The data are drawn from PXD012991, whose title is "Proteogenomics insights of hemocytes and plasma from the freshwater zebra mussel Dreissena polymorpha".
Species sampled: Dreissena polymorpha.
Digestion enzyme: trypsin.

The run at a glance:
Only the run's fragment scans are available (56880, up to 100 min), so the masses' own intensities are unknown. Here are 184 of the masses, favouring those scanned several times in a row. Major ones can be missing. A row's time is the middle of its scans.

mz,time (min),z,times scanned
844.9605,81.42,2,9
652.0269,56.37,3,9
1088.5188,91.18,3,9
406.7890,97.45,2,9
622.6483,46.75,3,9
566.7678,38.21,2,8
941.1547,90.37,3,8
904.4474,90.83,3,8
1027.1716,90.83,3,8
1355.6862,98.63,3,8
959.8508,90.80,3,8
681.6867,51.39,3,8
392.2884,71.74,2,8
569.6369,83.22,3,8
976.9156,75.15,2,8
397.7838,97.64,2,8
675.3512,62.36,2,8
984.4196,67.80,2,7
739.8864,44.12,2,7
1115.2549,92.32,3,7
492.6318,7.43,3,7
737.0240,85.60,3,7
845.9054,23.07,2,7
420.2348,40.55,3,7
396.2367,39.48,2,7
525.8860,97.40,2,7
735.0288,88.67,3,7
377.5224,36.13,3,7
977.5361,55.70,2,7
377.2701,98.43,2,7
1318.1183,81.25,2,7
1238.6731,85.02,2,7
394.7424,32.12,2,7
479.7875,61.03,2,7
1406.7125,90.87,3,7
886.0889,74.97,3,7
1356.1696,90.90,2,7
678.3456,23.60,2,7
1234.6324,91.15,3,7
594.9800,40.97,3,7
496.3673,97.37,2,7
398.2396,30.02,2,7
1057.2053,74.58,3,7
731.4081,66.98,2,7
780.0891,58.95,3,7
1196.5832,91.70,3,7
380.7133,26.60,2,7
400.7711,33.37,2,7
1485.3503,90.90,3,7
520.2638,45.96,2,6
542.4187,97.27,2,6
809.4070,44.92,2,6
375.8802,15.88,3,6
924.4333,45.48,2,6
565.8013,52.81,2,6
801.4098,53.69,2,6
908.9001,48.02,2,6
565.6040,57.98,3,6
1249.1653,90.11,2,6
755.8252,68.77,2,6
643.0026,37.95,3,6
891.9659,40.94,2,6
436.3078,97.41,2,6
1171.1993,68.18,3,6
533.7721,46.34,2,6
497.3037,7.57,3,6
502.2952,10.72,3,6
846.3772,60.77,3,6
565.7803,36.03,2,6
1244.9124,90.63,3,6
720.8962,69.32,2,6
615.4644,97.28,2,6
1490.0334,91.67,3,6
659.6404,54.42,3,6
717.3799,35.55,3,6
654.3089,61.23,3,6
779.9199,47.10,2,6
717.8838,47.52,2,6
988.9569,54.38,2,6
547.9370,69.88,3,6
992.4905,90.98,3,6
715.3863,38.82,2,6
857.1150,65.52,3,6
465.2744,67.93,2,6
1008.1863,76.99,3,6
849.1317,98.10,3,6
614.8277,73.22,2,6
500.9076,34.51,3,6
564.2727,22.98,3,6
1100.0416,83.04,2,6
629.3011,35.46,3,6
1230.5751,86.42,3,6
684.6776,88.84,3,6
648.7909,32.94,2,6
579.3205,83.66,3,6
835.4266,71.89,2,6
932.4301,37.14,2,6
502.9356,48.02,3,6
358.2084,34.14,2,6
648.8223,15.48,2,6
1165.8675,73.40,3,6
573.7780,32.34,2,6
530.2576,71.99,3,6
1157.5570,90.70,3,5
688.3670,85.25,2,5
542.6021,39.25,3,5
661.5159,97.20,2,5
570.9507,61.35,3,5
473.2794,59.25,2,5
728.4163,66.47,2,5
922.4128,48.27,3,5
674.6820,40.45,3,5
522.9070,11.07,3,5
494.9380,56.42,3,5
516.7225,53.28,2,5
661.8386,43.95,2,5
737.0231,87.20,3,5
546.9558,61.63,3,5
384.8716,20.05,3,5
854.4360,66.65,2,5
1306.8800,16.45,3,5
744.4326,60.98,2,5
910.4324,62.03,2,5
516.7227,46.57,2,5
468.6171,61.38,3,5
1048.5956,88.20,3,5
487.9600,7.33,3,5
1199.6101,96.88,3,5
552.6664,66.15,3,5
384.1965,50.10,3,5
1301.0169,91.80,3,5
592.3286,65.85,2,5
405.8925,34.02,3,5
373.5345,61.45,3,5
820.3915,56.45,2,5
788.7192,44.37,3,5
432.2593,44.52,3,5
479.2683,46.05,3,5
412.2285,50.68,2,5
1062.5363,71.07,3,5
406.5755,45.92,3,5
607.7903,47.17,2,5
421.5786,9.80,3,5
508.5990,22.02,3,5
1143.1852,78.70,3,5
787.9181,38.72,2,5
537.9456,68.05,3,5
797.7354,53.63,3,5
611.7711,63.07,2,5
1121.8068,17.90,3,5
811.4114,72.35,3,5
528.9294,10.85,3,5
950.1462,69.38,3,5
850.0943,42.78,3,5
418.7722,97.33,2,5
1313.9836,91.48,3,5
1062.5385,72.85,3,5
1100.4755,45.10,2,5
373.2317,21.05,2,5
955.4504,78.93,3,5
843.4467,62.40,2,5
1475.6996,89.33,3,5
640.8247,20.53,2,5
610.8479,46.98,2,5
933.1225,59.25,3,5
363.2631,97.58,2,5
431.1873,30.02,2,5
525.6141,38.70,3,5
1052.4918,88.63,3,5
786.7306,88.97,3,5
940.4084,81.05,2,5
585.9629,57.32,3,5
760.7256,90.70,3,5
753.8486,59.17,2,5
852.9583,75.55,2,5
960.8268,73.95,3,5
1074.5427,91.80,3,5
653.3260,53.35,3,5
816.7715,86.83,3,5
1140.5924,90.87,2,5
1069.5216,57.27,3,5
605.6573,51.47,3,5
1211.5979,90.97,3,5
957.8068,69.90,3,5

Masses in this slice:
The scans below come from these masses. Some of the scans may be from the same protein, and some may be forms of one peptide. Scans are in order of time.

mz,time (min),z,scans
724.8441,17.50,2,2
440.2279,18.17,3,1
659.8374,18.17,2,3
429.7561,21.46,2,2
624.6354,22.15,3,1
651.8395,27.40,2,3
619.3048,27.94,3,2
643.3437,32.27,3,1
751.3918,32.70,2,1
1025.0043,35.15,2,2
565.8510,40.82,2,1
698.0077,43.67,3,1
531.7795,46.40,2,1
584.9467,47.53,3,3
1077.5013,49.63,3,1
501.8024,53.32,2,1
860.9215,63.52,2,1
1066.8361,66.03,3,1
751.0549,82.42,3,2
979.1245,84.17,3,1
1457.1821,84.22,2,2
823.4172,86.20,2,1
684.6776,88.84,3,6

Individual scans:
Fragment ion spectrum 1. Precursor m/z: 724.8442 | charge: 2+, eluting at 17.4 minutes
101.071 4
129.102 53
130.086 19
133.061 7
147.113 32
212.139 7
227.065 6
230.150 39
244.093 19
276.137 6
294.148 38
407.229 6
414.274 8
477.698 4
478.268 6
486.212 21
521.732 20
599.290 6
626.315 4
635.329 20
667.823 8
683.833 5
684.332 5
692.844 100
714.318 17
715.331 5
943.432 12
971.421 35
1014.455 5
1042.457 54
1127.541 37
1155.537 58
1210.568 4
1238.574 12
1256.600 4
Hits:
- DQAQRDQEALM(ox)K | confident
Source protein: FERM domain-containing protein (DPMN_055454, A0A9D4CQT9)
What each peak is: 101.071: imm. Q, 129.102: y1-18, 130.086: y1-17, 147.113: y1, 227.065: b2-17, 230.150: y2-64, 244.093: b2, 276.137: y2-18, 294.148: y2, 407.229: y3, 414.274: y4-64, 477.698: b8-17(2+), 478.268: y4, 486.212: b8(2+), 521.732: b9(2+), 599.290: b5, 692.844: precursor-64(2+), 714.318: b6, 971.421: b8, 1014.455: a9, 1042.457: b9, 1127.541: a10, 1155.537: b10, 1238.574: b11-64

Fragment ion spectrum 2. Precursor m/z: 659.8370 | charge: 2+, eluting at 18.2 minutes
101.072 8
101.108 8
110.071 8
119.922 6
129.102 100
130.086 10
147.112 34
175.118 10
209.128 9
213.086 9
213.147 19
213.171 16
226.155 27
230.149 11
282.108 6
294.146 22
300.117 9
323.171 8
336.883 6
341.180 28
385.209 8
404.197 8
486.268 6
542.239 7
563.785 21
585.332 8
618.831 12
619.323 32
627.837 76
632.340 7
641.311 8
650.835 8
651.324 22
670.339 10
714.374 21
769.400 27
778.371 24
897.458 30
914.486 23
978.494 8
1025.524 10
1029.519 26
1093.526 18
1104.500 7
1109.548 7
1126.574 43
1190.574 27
Hits:
- KPDSIEVQQM(ox)K | confident
Source protein: FERM domain-containing protein (DPMN_055454, A0A9D4CQT9)
What each peak is: 101.072: imm. Q, 101.108: a1, 129.102: y1-18, 130.086: y1-17, 147.112: y1, 209.128: b2-17, 226.155: b2, 230.149: y2-64, 282.108: int(PDS-18), 294.146: y2, 300.117: int(PDS), 323.171: b3-18, 341.180: b3, 385.209: b7(2+), 404.197: y3-18, 486.268: y4-64, 585.332: y5-64, 627.837: precursor-64(2+), 641.311: int(PDSIEV), 650.835: precursor-18(2+), 651.324: precursor-17(2+), 670.339: b6, 714.374: y6-64, 769.400: b7, 778.371: y6, 897.458: b8, 914.486: y8-64, 978.494: y8, 1025.524: b9, 1029.519: y9-64, 1093.526: y9, 1126.574: y10-64, 1190.574: y10

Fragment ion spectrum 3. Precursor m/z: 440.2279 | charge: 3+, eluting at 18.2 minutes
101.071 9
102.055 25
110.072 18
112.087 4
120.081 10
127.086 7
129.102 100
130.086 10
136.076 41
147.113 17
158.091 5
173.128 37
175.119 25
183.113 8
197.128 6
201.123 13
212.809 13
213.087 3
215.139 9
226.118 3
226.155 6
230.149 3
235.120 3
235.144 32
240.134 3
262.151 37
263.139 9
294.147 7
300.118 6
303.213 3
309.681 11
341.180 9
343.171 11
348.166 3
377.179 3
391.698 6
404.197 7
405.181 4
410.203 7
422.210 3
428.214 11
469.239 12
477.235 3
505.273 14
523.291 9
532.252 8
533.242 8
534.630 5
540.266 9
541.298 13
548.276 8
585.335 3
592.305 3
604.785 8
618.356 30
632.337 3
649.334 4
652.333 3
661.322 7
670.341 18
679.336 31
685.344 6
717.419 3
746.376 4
The same neutral mass as scan 2, in a different charge state and at about the same time. The peaks in common include scan 2's b2, b3, b6, y1 and y2.
Hits:
- KPDSIEVQQM(ox)K | confident
Source protein: FERM domain-containing protein (DPMN_055454, A0A9D4CQT9)
What each peak is: 101.071: imm. Q, 102.055: imm. E, 129.102: y1-18, 130.086: y1-17, 147.113: y1, 226.155: b2, 230.149: y2-64, 294.147: y2, 300.118: int(PDS), 341.180: b3, 404.197: y3-18, 405.181: y3-17, 410.203: b4-18, 422.210: y3, 428.214: b4, 523.291: b5-18, 532.252: y4-18, 533.242: y4-17, 541.298: b5, 585.335: y5-64, 649.334: y5, 652.333: b6-18, 670.341: b6

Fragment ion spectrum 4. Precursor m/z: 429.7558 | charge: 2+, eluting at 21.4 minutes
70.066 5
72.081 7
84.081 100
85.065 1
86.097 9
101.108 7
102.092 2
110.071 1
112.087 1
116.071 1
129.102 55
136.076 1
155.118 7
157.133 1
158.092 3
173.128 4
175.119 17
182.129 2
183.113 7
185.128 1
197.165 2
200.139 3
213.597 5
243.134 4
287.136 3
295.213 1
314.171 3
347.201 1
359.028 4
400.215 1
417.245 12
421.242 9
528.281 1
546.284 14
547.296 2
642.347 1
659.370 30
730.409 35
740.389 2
Hits:
- KALELER | confident
Source protein: FERM domain-containing protein (DPMN_055454, A0A9D4CQT9)
What each peak is: 84.081: imm. K-17, 86.097: imm. L/I, 101.108: a1, 112.087: imm. R-17, 157.133: int(AL-28), 158.092: y1-17, 175.119: y1, 182.129: b2-18, 183.113: b2-17, 185.128: int(AL), 200.139: b2, 243.134: int(LE), 287.136: y2-17, 295.213: b3-18, 314.171: int(ALE), 400.215: y3-17, 417.245: y3, 421.242: precursor-17(2+), 528.281: y4-18, 546.284: y4, 642.347: y5-17, 659.370: y5, 730.409: y6

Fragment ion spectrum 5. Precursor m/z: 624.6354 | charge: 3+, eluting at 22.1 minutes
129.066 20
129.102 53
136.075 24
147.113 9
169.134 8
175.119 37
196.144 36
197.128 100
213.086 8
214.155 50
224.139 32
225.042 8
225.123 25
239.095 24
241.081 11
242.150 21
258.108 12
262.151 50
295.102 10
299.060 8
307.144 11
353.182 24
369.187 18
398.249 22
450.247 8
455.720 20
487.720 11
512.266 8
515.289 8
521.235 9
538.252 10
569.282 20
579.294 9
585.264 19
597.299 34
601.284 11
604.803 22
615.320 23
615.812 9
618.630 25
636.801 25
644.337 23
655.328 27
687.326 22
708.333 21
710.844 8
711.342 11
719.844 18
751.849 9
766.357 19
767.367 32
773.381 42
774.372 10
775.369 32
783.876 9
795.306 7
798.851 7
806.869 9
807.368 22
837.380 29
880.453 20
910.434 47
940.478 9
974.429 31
Hits:
- QLQETANLHEEEKM(ox)R | confident
Source protein: FERM domain-containing protein (DPMN_055454, A0A9D4CQT9)
What each peak is: 175.119: y1, 214.155: a2, 224.139: b2-18, 225.123: b2-17, 242.150: b2, 353.182: b3-17, 450.247: y3, 455.720: y7-64(2+), 487.720: y7(2+), 515.289: y4-64, 569.282: y9-64(2+), 579.294: y4, 601.284: y9(2+), 604.803: y10-64(2+), 618.630: precursor-18(3+), 636.801: y10(2+), 644.337: y5-64, 655.328: y11-64(2+), 687.326: y11(2+), 708.333: y5, 719.844: y12-64(2+), 751.849: y12(2+), 767.367: b7-18, 773.381: y6-64, 806.869: y13-18(2+), 807.368: y13-17(2+), 837.380: y6, 880.453: b8-18, 910.434: y7-64, 974.429: y7

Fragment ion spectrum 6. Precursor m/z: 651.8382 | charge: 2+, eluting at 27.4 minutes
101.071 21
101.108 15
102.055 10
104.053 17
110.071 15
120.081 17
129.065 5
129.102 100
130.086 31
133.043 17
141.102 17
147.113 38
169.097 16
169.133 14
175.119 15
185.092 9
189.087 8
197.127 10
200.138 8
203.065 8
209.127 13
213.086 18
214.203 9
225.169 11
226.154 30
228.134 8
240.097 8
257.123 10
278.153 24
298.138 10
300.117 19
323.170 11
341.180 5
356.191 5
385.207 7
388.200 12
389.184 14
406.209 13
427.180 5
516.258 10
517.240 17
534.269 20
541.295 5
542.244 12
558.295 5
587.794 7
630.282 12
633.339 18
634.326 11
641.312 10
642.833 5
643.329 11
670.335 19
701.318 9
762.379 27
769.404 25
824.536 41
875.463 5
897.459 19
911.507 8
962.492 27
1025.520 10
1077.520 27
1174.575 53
Relative to scan 2, this peptide measures about 16.00 Da lighter. The peaks in common include scan 2's b2, b3, b6, b7, b7(2+), b8, b9 and y1. Moved by the same mass: that scan's y2 to 278.153, y6 to 762.379, y8 to 962.492, y9 to 1077.520, y10 to 1174.575.
Hits:
- KPDSIEVQQMK | confident
Source protein: FERM domain-containing protein (DPMN_055454, A0A9D4CQT9)
What each peak is: 101.071: imm. Q, 101.108: a1, 102.055: imm. E, 104.053: imm. M, 129.102: y1-18, 130.086: y1-17, 147.113: y1, 185.092: int(PD-28), 200.138: int(VQ-28), 203.065: int(DS), 209.127: b2-17, 213.086: int(PD), 226.154: b2, 228.134: int(VQ), 257.123: int(QQ), 278.153: y2, 300.117: int(PDS), 323.170: b3-18, 341.180: b3, 356.191: int(VQQ), 385.207: b7(2+), 388.200: y3-18, 389.184: y3-17, 406.209: y3, 516.258: y4-18, 517.240: y4-17, 534.269: y4, 541.295: b5, 542.244: int(PDSIE), 587.794: y10(2+), 633.339: y5, 641.312: int(PDSIEV), 642.833: precursor-18(2+), 643.329: precursor-17(2+), 670.335: b6, 762.379: y6, 769.404: b7, 875.463: y7, 897.459: b8, 962.492: y8, 1025.520: b9, 1077.520: y9, 1174.575: y10

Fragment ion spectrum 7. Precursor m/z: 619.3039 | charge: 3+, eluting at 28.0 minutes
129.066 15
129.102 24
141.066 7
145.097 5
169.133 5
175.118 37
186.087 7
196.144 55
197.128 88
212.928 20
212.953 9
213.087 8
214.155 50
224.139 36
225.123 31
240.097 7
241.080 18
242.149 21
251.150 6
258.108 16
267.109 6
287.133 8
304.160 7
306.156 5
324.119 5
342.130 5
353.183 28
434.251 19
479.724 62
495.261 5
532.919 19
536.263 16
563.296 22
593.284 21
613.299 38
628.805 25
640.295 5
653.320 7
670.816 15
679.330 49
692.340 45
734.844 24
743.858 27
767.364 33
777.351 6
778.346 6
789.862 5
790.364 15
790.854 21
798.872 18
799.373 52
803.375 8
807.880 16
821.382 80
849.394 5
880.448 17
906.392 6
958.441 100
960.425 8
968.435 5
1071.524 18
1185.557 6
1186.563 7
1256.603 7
Relative to scan 5, this peptide measures about 15.99 Da lighter. Recurring here: that scan's b2 and y1. Shifted by that mass: scan 5's y3 to 434.251, y4 to 563.296, y5 to 692.340, y6 to 821.382, y7 to 958.441.
Hits:
- QLQETANLHEEEKMR | confident
Source protein: FERM domain-containing protein (DPMN_055454, A0A9D4CQT9)
What each peak is: 175.118: y1, 186.087: int(AN), 214.155: a2, 224.139: b2-18, 225.123: b2-17, 240.097: int(QE-18), 242.149: b2, 251.150: int(LH), 258.108: int(QE), 267.109: int(HE), 287.133: int(TAN), 306.156: y2, 353.183: b3-17, 434.251: y3, 479.724: y7(2+), 536.263: y8(2+), 563.296: y4, 593.284: y9(2+), 613.299: precursor-18(3+), 628.805: y10(2+), 653.320: b6-18, 670.816: y11-17(2+), 679.330: y11(2+), 692.340: y5, 734.844: y12-18(2+), 743.858: y12(2+), 767.364: b7-18, 798.872: y13-18(2+), 799.373: y13-17(2+), 803.375: y6-18, 807.880: y13(2+), 821.382: y6, 880.448: b8-18, 958.441: y7, 1071.524: y8, 1185.557: y9, 1186.563: y9 M+1, 1256.603: y10

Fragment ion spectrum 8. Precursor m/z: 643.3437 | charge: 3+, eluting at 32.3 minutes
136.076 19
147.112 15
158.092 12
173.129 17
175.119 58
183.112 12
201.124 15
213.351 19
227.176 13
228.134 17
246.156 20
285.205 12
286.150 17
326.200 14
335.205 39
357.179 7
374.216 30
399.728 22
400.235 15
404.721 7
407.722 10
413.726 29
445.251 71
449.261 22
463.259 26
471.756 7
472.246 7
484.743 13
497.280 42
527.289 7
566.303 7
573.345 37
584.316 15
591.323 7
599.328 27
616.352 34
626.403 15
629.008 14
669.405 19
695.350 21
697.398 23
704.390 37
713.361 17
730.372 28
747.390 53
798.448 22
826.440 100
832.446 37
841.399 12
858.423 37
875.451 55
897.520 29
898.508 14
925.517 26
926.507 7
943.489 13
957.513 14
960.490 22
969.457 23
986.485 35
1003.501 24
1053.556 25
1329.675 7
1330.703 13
Hits:
- RKPDSIEVQQMK(carb)AQAR | probable
Source protein: FERM domain-containing protein (DPMN_055454, A0A9D4CQT9)
What each peak is: 158.092: y1-17, 173.129: int(SI-28), 175.119: y1, 183.112: int(SI-18), 201.124: int(SI), 228.134: int(VQ), 246.156: y2, 285.205: b2, 357.179: int(EVQ), 374.216: y3, 404.721: b7-18(2+), 413.726: b7(2+), 445.251: y4, 463.259: b8(2+), 497.280: b4, 527.289: b9(2+), 566.303: b5-18, 584.316: b5, 591.323: b10(2+), 599.328: y5-17, 616.352: y5, 669.405: a6, 697.398: b6, 730.372: y6-17, 747.390: y6, 798.448: a7, 826.440: b7, 858.423: y7-17, 875.451: y7, 897.520: a8, 925.517: b8, 986.485: y8-17, 1003.501: y8, 1053.556: b9

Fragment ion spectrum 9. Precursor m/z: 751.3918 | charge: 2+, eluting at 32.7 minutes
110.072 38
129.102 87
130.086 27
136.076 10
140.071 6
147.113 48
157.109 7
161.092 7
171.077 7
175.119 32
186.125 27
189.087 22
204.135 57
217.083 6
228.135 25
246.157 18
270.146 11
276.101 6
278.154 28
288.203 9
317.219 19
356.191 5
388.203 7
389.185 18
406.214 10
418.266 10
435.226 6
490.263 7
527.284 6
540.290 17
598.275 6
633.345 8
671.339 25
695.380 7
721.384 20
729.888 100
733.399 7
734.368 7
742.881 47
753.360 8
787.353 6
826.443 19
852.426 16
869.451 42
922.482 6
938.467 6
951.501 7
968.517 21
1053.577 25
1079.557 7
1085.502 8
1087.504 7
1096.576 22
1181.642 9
Compared with scan 6, the neutral mass is about 199.11 Da heavier. The peaks in common include that scan's y1, y2, y3 and y5. Moved by the same mass: that scan's b3 to 540.290 (b4 here), b6 to 869.451 (b7 here), b7 to 968.517 (b8 here), b8 to 1096.576 (b9 here).
Hits:
- RK(carb)PDSIEVQQMK | probable
Source protein: FERM domain-containing protein (DPMN_055454, A0A9D4CQT9)
What each peak is: 129.102: y1-18, 130.086: y1-17, 147.113: y1, 278.154: y2, 356.191: int(VQQ), 388.203: y3-18, 389.185: y3-17, 406.214: y3, 435.226: b7(2+), 540.290: b4, 633.345: y5, 742.881: precursor-17(2+), 852.426: b7-17, 869.451: b7, 968.517: b8, 1079.557: b9-17, 1096.576: b9

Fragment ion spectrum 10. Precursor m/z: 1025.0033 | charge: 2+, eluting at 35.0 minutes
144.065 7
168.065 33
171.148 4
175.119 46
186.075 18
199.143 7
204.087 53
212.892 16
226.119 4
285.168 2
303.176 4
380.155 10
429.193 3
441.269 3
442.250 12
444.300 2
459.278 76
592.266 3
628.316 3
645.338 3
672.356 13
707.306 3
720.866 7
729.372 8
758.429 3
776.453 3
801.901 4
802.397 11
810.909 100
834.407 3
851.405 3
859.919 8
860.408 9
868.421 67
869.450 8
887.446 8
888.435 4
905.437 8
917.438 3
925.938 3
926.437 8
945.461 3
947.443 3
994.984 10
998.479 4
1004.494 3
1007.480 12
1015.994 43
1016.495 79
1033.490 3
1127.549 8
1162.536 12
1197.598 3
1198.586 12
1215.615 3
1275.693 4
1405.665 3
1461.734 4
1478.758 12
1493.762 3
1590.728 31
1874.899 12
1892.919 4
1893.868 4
Hits:
- VVDDYNKAQEEIADQRR | confident
Source protein: FERM domain-containing protein (DPMN_055454, A0A9D4CQT9)
What each peak is: 171.148: a2, 175.119: y1, 199.143: b2, 285.168: int(QR), 429.193: b4, 441.269: y3-18, 442.250: y3-17, 459.278: y3, 592.266: b5, 628.316: y5-17, 645.338: y5, 672.356: y11(2+), 720.866: y12-17(2+), 729.372: y12(2+), 758.429: y6, 801.901: y13-18(2+), 802.397: y13-17(2+), 810.909: y13(2+), 834.407: b7, 859.919: y14-17(2+), 868.421: y14(2+), 869.450: y7-18, 905.437: b8, 917.438: y15-17(2+), 925.938: y15(2+), 1015.994: precursor-18(2+), 1016.495: y8, 1033.490: b9, 1127.549: y9-17, 1162.536: b10, 1197.598: y10-18, 1198.586: y10-17, 1215.615: y10, 1590.728: b14, 1874.899: b16

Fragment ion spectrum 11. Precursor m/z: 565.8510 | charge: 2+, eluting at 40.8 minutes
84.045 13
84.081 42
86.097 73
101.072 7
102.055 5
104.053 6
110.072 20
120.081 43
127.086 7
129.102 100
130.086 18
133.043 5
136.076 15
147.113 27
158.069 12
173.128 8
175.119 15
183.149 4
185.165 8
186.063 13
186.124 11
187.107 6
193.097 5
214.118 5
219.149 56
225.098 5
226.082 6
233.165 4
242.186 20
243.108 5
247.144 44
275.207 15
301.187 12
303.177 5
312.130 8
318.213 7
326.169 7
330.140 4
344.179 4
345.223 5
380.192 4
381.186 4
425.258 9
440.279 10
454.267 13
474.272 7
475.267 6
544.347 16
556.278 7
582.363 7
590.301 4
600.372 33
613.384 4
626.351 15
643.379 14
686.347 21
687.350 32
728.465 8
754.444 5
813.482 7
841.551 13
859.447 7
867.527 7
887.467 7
Hits:
- FVIKPIDK(carb)K | possible
- (carb)-FVIKPIDKK | unlikely
- FVIK(carb)PIDKK | unlikely
Same sequence; the site is what is uncertain.
Source protein: FERM domain-containing protein (DPMN_055454, A0A9D4CQT9), if the peptide is right
What each peak is for the leading candidate: 84.081: imm. K-17, 86.097: imm. L/I, 120.081: imm. F, 129.102: y1-18, 130.086: y1-17, 147.113: y1, 219.149: a2, 247.144: b2, 301.187: y2-17, 318.213: y2, 326.169: int(PID), 454.267: int(KPID), 626.351: y5-17, 643.379: y5, 754.444: y6-17, 813.482: b7, 867.527: y7-17

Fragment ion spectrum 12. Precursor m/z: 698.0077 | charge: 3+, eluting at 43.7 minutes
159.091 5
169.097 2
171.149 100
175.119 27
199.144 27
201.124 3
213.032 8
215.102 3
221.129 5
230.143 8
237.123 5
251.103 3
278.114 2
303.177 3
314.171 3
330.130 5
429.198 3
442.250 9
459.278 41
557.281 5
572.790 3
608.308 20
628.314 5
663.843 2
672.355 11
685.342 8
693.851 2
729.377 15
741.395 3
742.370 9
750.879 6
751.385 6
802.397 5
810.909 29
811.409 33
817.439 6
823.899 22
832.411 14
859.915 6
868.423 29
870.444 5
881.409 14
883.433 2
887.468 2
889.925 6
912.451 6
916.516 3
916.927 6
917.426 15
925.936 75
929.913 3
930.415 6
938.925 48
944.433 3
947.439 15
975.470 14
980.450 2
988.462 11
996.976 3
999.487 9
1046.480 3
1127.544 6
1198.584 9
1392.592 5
Compared with scan 10, this peptide measures about 43.01 Da heavier. Shared peaks include that scan's b2, b4, y1 and y3. Shifted by that mass, divided by the ion's charge: scan 10's y11(2+) to 693.851, y12(2+) to 750.879, y13(2+) to 832.411, y14(2+) to 889.925, y15(2+) to 947.439.
Hits:
- VVDDYNK(carb)AQEEIADQRR | likely
Source protein: FERM domain-containing protein (DPMN_055454, A0A9D4CQT9), if the peptide is right
What each peak is: 171.149: a2, 175.119: y1, 199.144: b2, 215.102: int(VD), 230.143: y3(2+), 278.114: int(YN), 314.171: b3, 330.130: int(VDD), 429.198: b4, 442.250: y3-17, 459.278: y3, 557.281: y4-17, 572.790: y9(2+), 608.308: y10(2+), 628.314: y5-17, 685.342: y11-17(2+), 693.851: y11(2+), 741.395: y6-17, 742.370: y12-17(2+), 750.879: y12(2+), 751.385: y12(2+) M+1, 823.899: y13-17(2+), 832.411: y13(2+), 870.444: y7-17, 887.468: y7, 889.925: y14(2+), 938.925: y15-17(2+), 947.439: y15(2+), 988.462: y16-17(2+), 996.976: y16(2+), 999.487: y8-17, 1127.544: y9-17, 1198.584: y10-17

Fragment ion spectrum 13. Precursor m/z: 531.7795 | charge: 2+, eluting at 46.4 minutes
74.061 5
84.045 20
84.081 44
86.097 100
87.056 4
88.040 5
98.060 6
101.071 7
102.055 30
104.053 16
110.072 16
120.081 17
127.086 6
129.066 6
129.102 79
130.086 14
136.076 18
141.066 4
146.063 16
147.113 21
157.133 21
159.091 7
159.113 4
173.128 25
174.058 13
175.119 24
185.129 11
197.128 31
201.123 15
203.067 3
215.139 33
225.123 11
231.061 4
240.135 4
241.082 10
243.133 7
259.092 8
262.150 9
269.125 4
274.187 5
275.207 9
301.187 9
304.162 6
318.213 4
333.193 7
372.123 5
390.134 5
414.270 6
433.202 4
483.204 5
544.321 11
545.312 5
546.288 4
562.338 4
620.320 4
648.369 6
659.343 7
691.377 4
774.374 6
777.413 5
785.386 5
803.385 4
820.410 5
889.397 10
Hits:
- ELEEMLK(carb)K | likely
Source protein: FERM domain-containing protein (DPMN_055454, A0A9D4CQT9), if the peptide is right
What each peak is: 84.045: imm. E-18, 84.081: imm. K-17, 86.097: imm. L/I, 102.055: a1, 104.053: imm. M, 129.102: y1-18, 130.086: y1-17, 147.113: y1, 215.139: a2, 225.123: b2-18, 243.133: b2, 301.187: y2-17, 318.213: y2, 372.123: int(EEM-18), 390.134: int(EEM), 414.270: y3-17, 483.204: b4-18, 545.312: y4-17, 562.338: y4, 691.377: y5, 803.385: y6-17

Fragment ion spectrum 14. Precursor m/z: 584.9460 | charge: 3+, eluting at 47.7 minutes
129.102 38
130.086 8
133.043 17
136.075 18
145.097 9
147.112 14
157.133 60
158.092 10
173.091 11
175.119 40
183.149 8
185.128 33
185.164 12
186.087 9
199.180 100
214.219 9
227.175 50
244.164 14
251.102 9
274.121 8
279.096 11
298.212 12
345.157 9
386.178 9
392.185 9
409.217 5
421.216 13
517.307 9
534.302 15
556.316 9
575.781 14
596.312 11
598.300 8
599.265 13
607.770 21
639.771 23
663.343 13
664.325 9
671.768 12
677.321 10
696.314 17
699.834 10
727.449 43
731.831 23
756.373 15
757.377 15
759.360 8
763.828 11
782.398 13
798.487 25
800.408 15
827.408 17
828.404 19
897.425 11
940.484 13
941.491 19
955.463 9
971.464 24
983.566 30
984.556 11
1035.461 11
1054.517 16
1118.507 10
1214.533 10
Hits:
- ILALC(cam)M(ox)GNHELYM(ox)R | probable
Source protein: FERM domain-containing protein (DPMN_055454, A0A9D4CQT9)
What each peak is: 133.043: imm. C(cam), 136.075: imm. Y, 158.092: y1-17, 175.119: y1, 199.180: a2, 227.175: b2, 298.212: b3, 345.157: int(ALC(cam)), 421.216: y3-64, 534.302: y4-64, 598.300: y4, 639.771: y10-64(2+), 663.343: y5-64, 671.768: y10(2+), 731.831: y12-64(2+), 757.377: b7-18, 763.828: y12(2+), 800.408: y6-64, 971.464: y8-64, 1035.461: y8, 1118.507: y9-64

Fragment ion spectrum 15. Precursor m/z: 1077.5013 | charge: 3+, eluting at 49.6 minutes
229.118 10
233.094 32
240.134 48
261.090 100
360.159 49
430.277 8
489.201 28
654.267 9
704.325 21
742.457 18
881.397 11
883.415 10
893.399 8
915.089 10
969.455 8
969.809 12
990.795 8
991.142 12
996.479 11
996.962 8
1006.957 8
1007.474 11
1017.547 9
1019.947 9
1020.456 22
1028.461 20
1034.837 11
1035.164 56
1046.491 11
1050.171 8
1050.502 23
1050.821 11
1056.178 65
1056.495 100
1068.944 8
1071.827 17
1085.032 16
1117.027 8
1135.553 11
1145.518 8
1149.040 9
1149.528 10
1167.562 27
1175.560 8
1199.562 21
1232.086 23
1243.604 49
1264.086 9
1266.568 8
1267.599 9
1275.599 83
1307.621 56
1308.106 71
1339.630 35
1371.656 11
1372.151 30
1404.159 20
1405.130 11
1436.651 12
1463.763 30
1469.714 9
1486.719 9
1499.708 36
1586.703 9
Hits:
- MEVEKSETQLAERDDMM(ox)SSM(ox)QAQLALAR | possible
- MEVEKSETQLAERDDM(ox)MSSM(ox)QAQLALAR | unlikely
Same sequence; the site is what is uncertain.
Source protein: FERM domain-containing protein (DPMN_055454, A0A9D4CQT9)
What each peak is for the leading candidate: 233.094: a2, 261.090: b2, 360.159: b3, 430.277: y4, 489.201: b4, 704.325: b6, 742.457: y7, 881.397: b15(2+), 1017.547: y9, 1019.947: y18-17(2+), 1020.456: b17(2+), 1028.461: y18(2+), 1071.827: precursor-17(3+), 1149.040: y20(2+), 1167.562: y21-64(2+), 1175.560: b10, 1199.562: y21(2+), 1232.086: y22-64(2+), 1264.086: y22(2+), 1275.599: y23-64(2+), 1307.621: y23(2+), 1371.656: y24(2+), 1372.151: y24(2+) M+1, 1436.651: b25(2+), 1469.714: y13

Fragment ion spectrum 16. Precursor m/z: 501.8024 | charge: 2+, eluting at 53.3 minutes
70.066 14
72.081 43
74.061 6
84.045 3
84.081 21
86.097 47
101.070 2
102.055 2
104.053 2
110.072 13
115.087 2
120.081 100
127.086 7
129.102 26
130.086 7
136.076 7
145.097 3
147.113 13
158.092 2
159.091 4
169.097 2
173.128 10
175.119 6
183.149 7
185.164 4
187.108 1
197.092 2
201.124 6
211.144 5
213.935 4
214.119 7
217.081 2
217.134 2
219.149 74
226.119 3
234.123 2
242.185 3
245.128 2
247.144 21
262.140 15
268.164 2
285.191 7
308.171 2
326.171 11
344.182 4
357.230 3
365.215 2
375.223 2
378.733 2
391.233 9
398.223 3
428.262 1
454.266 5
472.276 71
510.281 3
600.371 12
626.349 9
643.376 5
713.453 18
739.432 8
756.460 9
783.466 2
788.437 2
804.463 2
Hits:
- FVIK(carb)PIDK | probable
Source protein: FERM domain-containing protein (DPMN_055454, A0A9D4CQT9)
What each peak is: 70.066: imm. P, 72.081: imm. V, 84.081: imm. K-17, 86.097: imm. L/I, 120.081: imm. F, 129.102: y1-18, 130.086: y1-17, 147.113: y1, 183.149: int(PI-28), 211.144: int(PI), 219.149: a2, 247.144: b2, 262.140: y2, 285.191: int(IK(carb)), 326.171: int(PID), 375.223: y3, 378.733: y6(2+), 454.266: y4-18, 472.276: y4, 626.349: y5-17, 643.376: y5, 739.432: y6-17, 756.460: y6

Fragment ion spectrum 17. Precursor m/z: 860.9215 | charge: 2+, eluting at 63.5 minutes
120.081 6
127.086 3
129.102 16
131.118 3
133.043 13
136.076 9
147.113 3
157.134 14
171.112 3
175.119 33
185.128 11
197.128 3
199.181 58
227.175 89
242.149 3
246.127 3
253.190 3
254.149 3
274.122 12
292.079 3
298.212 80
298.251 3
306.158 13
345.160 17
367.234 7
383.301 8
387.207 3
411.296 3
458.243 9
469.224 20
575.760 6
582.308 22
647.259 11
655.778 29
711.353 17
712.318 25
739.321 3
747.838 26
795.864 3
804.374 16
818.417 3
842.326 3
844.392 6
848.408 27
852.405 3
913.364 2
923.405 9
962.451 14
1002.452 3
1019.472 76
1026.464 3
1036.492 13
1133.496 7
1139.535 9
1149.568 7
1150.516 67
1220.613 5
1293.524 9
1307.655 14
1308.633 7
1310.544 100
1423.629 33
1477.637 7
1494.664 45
Relative to scan 14, this peptide measures about 31.99 Da lighter. Shared peaks include scan 14's b2, b3 and y1. Shifted by that mass, divided by the ion's charge: scan 14's y10(2+) to 655.778, y12(2+) to 747.838.
Hits:
- ILALC(cam)MGNHELYMR | confident
Source protein: FERM domain-containing protein (DPMN_055454, A0A9D4CQT9)
What each peak is: 133.043: imm. C(cam), 136.076: imm. Y, 157.134: int(LA-28), 175.119: y1, 185.128: int(LA), 199.181: a2, 227.175: b2, 246.127: int(LC(cam)-28), 274.122: int(LC(cam)), 292.079: int(C(cam)M), 298.212: b3, 306.158: y2, 345.160: int(ALC(cam)), 383.301: a4, 411.296: b4, 458.243: int(LALC(cam)), 469.224: y3, 575.760: y9(2+), 582.308: y4, 647.259: y10-17(2+), 655.778: y10(2+), 711.353: y5, 712.318: y11(2+), 739.321: y12-17(2+), 747.838: y12(2+), 795.864: y13-17(2+), 804.374: y13(2+), 848.408: y6, 852.405: precursor-17(2+), 962.451: y7, 1002.452: y8-17, 1019.472: y8, 1133.496: y9-17, 1139.535: b10, 1150.516: y9, 1293.524: y10-17, 1310.544: y10, 1423.629: y11, 1477.637: y12-17, 1494.664: y12

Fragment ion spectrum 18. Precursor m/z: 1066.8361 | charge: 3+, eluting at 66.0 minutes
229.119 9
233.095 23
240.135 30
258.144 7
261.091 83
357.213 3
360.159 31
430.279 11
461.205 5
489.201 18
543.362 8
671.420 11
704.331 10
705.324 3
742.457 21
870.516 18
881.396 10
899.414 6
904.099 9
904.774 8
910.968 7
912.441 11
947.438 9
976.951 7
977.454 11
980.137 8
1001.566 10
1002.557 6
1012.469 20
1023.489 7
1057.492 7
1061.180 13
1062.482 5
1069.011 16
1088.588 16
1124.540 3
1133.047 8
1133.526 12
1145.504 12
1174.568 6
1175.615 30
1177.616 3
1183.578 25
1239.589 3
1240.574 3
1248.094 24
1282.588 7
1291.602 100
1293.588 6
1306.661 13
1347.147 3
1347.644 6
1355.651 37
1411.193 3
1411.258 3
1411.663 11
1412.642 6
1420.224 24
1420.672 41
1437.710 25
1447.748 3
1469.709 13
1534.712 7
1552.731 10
Hits:
- MEVEKSETQLAERDDMMSSMQAQLALAR | confident
Source protein: FERM domain-containing protein (DPMN_055454, A0A9D4CQT9)
What each peak is: 229.119: int(EV), 233.095: a2, 240.135: int(EK-18), 258.144: int(EK), 261.091: b2, 357.213: int(VEK), 360.159: b3, 430.279: y4, 461.205: a4, 489.201: b4, 543.362: y5, 671.420: y6, 704.331: b6, 742.457: y7, 870.516: y8, 881.396: b15(2+), 912.441: y16(2+), 976.951: y17(2+), 977.454: y17(2+) M+1, 980.137: y26(3+), 1001.566: y9, 1012.469: y18(2+), 1062.482: b9, 1069.011: y19(2+), 1088.588: y10, 1124.540: y20-17(2+), 1133.047: y20(2+), 1174.568: y21-18(2+), 1175.615: y11, 1183.578: y21(2+), 1239.589: y22-17(2+), 1248.094: y22(2+), 1282.588: y23-18(2+), 1291.602: y23(2+), 1306.661: y12, 1347.147: y24-17(2+), 1347.644: y24-17(2+) M+1, 1355.651: y24(2+), 1411.663: y25-17(2+), 1420.672: y13-17, 1437.710: y13, 1469.709: y26(2+), 1534.712: y14-18, 1552.731: y14

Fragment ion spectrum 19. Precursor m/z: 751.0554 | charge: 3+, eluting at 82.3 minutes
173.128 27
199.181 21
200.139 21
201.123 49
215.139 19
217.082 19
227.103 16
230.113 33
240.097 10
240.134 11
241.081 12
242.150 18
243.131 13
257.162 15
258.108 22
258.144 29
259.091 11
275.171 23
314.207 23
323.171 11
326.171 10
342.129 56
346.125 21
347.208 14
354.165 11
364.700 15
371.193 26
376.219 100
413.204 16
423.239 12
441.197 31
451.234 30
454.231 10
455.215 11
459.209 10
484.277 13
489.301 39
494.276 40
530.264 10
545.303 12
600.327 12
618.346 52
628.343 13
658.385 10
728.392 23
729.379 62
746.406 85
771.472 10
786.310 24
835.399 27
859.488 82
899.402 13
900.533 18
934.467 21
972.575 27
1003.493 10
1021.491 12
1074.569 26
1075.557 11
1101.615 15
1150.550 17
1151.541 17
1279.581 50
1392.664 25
Hits:
- AKFFPEDVSEELIQEITQK | confident
Source protein: FERM domain-containing protein (DPMN_055454, A0A9D4CQT9)
What each peak is: 200.139: b2, 215.139: int(IT), 217.082: int(SE), 227.103: int(PE), 230.113: int(TQ), 240.097: int(QE-18), 241.081: int(EE-18), 242.150: int(IQ), 257.162: y2-18, 258.108: int(QE), 258.144: y2-17, 259.091: int(EE), 275.171: y2, 342.129: int(PED), 346.125: int(SEE), 347.208: b3, 364.700: y6-18(2+), 371.193: int(IQE), 376.219: y3, 423.239: int(KFF), 441.197: int(PEDV), 459.209: int(SEEL), 484.277: int(ELIQ), 489.301: y4, 494.276: b4, 618.346: y5, 728.392: y6-18, 729.379: y6-17, 746.406: y6, 835.399: b7, 859.488: y7, 934.467: b8, 972.575: y8, 1003.493: b9-18, 1021.491: b9, 1101.615: y9, 1150.550: b10, 1279.581: b11, 1392.664: b12

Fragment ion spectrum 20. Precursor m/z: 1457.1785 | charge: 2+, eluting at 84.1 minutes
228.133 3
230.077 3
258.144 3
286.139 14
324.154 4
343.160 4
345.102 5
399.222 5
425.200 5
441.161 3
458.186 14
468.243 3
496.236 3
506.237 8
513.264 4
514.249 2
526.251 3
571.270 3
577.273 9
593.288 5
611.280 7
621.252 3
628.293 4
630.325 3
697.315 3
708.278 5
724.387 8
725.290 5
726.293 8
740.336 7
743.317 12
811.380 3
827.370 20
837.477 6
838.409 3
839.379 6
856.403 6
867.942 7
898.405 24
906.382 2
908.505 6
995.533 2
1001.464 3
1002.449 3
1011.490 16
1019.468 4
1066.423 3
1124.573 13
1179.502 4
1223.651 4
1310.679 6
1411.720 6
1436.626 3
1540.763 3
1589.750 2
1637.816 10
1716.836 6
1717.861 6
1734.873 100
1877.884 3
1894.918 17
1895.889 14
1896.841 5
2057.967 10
Hits:
- DGILNDDIYC(cam)PPETSVLLASYAC(cam)QAK | probable
Source protein: FERM domain-containing protein (DPMN_055454, A0A9D4CQT9)
What each peak is: 228.133: int(LN), 230.077: int(ND), 258.144: a3, 286.139: b3, 324.154: int(PPE), 343.160: int(LND), 345.102: int(NDD), 399.222: b4, 425.200: int(PPET), 458.186: int(LNDD), 496.236: b5-17, 506.237: y4, 513.264: b5, 514.249: int(PETSV), 577.273: y5, 628.293: b6, 726.293: b7-17, 740.336: y6, 743.317: b7, 827.370: y7, 839.379: b8-17, 856.403: b8, 867.942: y16(2+), 898.405: y8, 1001.464: b9-18, 1002.449: b9-17, 1011.490: y9, 1019.468: b9, 1124.573: y10, 1179.502: b10, 1223.651: y11, 1310.679: y12, 1411.720: y13, 1540.763: y14, 1637.816: y15, 1717.861: y16-17, 1734.873: y16, 1877.884: y17-17, 1894.918: y17, 2057.967: y18

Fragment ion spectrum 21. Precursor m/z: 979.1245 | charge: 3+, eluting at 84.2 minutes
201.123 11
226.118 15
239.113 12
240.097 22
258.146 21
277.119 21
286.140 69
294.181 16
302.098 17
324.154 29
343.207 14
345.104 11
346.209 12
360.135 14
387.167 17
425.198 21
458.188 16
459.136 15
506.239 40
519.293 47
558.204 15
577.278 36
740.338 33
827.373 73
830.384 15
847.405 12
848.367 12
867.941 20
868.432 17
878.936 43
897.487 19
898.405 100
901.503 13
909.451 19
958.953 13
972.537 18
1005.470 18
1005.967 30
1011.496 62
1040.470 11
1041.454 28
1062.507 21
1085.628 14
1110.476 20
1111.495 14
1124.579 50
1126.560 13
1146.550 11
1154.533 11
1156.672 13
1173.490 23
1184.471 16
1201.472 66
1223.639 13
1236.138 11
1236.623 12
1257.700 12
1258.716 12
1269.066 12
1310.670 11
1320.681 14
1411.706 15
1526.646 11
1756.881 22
Relative to scan 20, this peptide measures about 22.01 Da heavier. The peaks in common include that scan's y6, y7, y8, y9, y10, y11, y12 and y13. Moved by the same mass, divided by the ion's charge: scan 20's y16 to 1756.881, y16(2+) to 878.936.
Hits:
- DGILNDDIYC(cam)PPETSVLLASYAC(cam)QAK plus a sodium ion in place of a proton (+21.982 Da), site not determined | probable
Source protein: FERM domain-containing protein (DPMN_055454, A0A9D4CQT9)
What each peak is: 201.123: y2-17, 258.146: a3, 286.140: b3, 345.104: int(NDD), 346.209: y3, 360.135: int(AC(cam)Q), 458.188: int(LNDD), 506.239: y4, 577.278: y5, 740.338: y6, 827.373: y7, 878.936: y16(2+), 898.405: y8, 958.953: y17(2+), 1011.496: y9, 1040.470: y18(2+), 1124.579: y10, 1154.533: y20(2+), 1223.639: y11, 1269.066: y22(2+), 1310.670: y12, 1411.706: y13, 1756.881: y16

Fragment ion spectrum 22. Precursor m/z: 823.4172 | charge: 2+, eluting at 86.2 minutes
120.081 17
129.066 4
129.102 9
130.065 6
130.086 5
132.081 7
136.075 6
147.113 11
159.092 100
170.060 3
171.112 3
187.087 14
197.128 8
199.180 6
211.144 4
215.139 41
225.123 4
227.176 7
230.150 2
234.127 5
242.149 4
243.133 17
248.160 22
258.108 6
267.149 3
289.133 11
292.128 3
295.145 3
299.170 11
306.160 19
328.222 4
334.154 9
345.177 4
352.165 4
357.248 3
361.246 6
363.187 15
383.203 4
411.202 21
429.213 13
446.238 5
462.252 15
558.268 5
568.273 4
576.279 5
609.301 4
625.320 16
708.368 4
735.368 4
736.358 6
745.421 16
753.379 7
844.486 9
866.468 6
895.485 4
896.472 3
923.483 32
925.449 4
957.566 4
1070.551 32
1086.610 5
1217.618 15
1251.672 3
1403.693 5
Hits:
- EIWFFGLQYVDTK | confident
Source protein: FERM domain-containing protein (DPMN_055454, A0A9D4CQT9)
What each peak is: 120.081: imm. F, 129.102: y1-18, 130.086: y1-17, 136.075: imm. Y, 147.113: y1, 159.092: imm. W, 171.112: int(GL), 215.139: a2, 225.123: b2-18, 230.150: y2-18, 242.149: int(LQ), 243.133: b2, 248.160: y2, 267.149: int(FF-28), 292.128: int(QY), 295.145: int(FF), 299.170: int(GLQ), 306.160: int(WF-28), 334.154: int(WF), 345.177: y3-18, 352.165: int(FFG), 363.187: y3, 411.202: b3-18, 429.213: b3, 446.238: int(FGLQ), 462.252: y4, 558.268: b4-18, 576.279: b4, 625.320: y5, 735.368: y6-18, 736.358: y6-17, 753.379: y6, 866.468: y7, 923.483: y8, 1070.551: y9, 1217.618: y10, 1403.693: y11

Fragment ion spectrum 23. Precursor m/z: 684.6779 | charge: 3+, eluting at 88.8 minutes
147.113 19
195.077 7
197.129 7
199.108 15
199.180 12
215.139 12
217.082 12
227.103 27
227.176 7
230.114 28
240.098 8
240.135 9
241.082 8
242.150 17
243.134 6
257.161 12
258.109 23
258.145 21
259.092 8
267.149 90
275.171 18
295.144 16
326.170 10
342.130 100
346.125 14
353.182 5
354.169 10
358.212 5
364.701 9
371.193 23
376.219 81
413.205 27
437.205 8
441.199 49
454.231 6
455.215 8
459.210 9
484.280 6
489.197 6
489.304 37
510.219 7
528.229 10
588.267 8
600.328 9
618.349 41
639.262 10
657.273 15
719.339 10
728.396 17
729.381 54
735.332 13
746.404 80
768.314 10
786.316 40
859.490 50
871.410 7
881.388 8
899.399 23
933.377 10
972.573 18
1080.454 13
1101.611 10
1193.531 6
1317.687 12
Compared with scan 19, this peptide measures about 199.13 Da lighter. Shared peaks include scan 19's y2, y3, y4, y5, y6, y7, y8 and y9. Moved by the same mass: that scan's b4 to 295.144 (b2 here), b8 to 735.332 (b6 here), b11 to 1080.454 (b9 here), b12 to 1193.531 (b10 here).
Hits:
- FFPEDVSEELIQEITQK | confident
Source protein: FERM domain-containing protein (DPMN_055454, A0A9D4CQT9)
What each peak is: 147.113: y1, 197.129: int(IT-18), 199.108: int(PE-28), 199.180: int(LI-28), 215.139: int(IT), 217.082: int(SE), 227.103: int(PE), 227.176: int(LI), 230.114: int(TQ), 240.098: int(QE-18), 241.082: int(EE-18), 242.150: int(IQ), 243.134: int(EL), 257.161: y2-18, 258.109: int(QE), 258.145: y2-17, 259.092: int(EE), 267.149: a2, 275.171: y2, 295.144: b2, 342.130: int(PED), 346.125: int(SEE), 353.182: int(IQE-18), 358.212: y3-18, 364.701: y6-18(2+), 371.193: int(IQE), 376.219: y3, 441.199: int(PEDV), 459.210: int(SEEL), 484.280: int(ELIQ), 489.197: int(FPED), 489.304: y4, 528.229: int(PEDVS), 600.328: y5-18, 618.349: y5, 657.273: int(PEDVSE), 728.396: y6-18, 729.381: y6-17, 735.332: b6, 746.404: y6, 859.490: y7, 972.573: y8, 1080.454: b9, 1101.611: y9, 1193.531: b10, 1317.687: y11

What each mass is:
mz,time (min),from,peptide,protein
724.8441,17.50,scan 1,DQAQRDQEALM(ox)K,FERM domain-containing protein (A0A9D4CQT9)
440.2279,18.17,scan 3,KPDSIEVQQM(ox)K,FERM domain-containing protein (A0A9D4CQT9)
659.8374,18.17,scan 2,KPDSIEVQQM(ox)K,FERM domain-containing protein (A0A9D4CQT9)
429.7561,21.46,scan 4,KALELER,FERM domain-containing protein (A0A9D4CQT9)
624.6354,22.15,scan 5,QLQETANLHEEEKM(ox)R,FERM domain-containing protein (A0A9D4CQT9)
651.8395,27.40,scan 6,KPDSIEVQQMK,FERM domain-containing protein (A0A9D4CQT9)
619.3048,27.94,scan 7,QLQETANLHEEEKMR,FERM domain-containing protein (A0A9D4CQT9)
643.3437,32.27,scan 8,RKPDSIEVQQMK(carb)AQAR,FERM domain-containing protein (A0A9D4CQT9)
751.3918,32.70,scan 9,RK(carb)PDSIEVQQMK,FERM domain-containing protein (A0A9D4CQT9)
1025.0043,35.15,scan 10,VVDDYNKAQEEIADQRR,FERM domain-containing protein (A0A9D4CQT9)
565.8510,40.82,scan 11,FVIKPIDK(carb)K (uncertain),"FERM domain-containing protein (A0A9D4CQT9), if the peptide is right"
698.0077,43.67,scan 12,VVDDYNK(carb)AQEEIADQRR (uncertain),"FERM domain-containing protein (A0A9D4CQT9), if the peptide is right"
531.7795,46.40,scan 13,ELEEMLK(carb)K (uncertain),"FERM domain-containing protein (A0A9D4CQT9), if the peptide is right"
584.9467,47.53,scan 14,ILALC(cam)M(ox)GNHELYM(ox)R,FERM domain-containing protein (A0A9D4CQT9)
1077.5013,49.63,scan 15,MEVEKSETQLAERDDMM(ox)SSM(ox)QAQLALAR (site uncertain),FERM domain-containing protein (A0A9D4CQT9)
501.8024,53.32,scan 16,FVIK(carb)PIDK,FERM domain-containing protein (A0A9D4CQT9)
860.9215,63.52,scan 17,ILALC(cam)MGNHELYMR,FERM domain-containing protein (A0A9D4CQT9)
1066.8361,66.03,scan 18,MEVEKSETQLAERDDMMSSMQAQLALAR,FERM domain-containing protein (A0A9D4CQT9)
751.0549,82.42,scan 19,AKFFPEDVSEELIQEITQK,FERM domain-containing protein (A0A9D4CQT9)
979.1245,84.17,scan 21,DGILNDDIYC(cam)PPETSVLLASYAC(cam)QAK with a sodium ion in place of a proton (+21.982 Da) (unlocalised),FERM domain-containing protein (A0A9D4CQT9)
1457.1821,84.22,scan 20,DGILNDDIYC(cam)PPETSVLLASYAC(cam)QAK,FERM domain-containing protein (A0A9D4CQT9)
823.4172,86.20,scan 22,EIWFFGLQYVDTK,FERM domain-containing protein (A0A9D4CQT9)
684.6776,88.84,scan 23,FFPEDVSEELIQEITQK,FERM domain-containing protein (A0A9D4CQT9)

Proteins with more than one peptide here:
- Scans 1, 2, 3, 4, 5, 6, 7, 8, 9, 10, 14, 15, 16, 17, 18, 19, 20, 21, 22 and 23: 14 peptides of FERM domain-containing protein (DPMN_055454, A0A9D4CQT9). These scans cover residues 41-53, 82-100, 108-133, 255-262, 280-293, 295-310, 371-409 and 419-458 of its 566 residues. Scans 11, 12 and 13 may belong here too.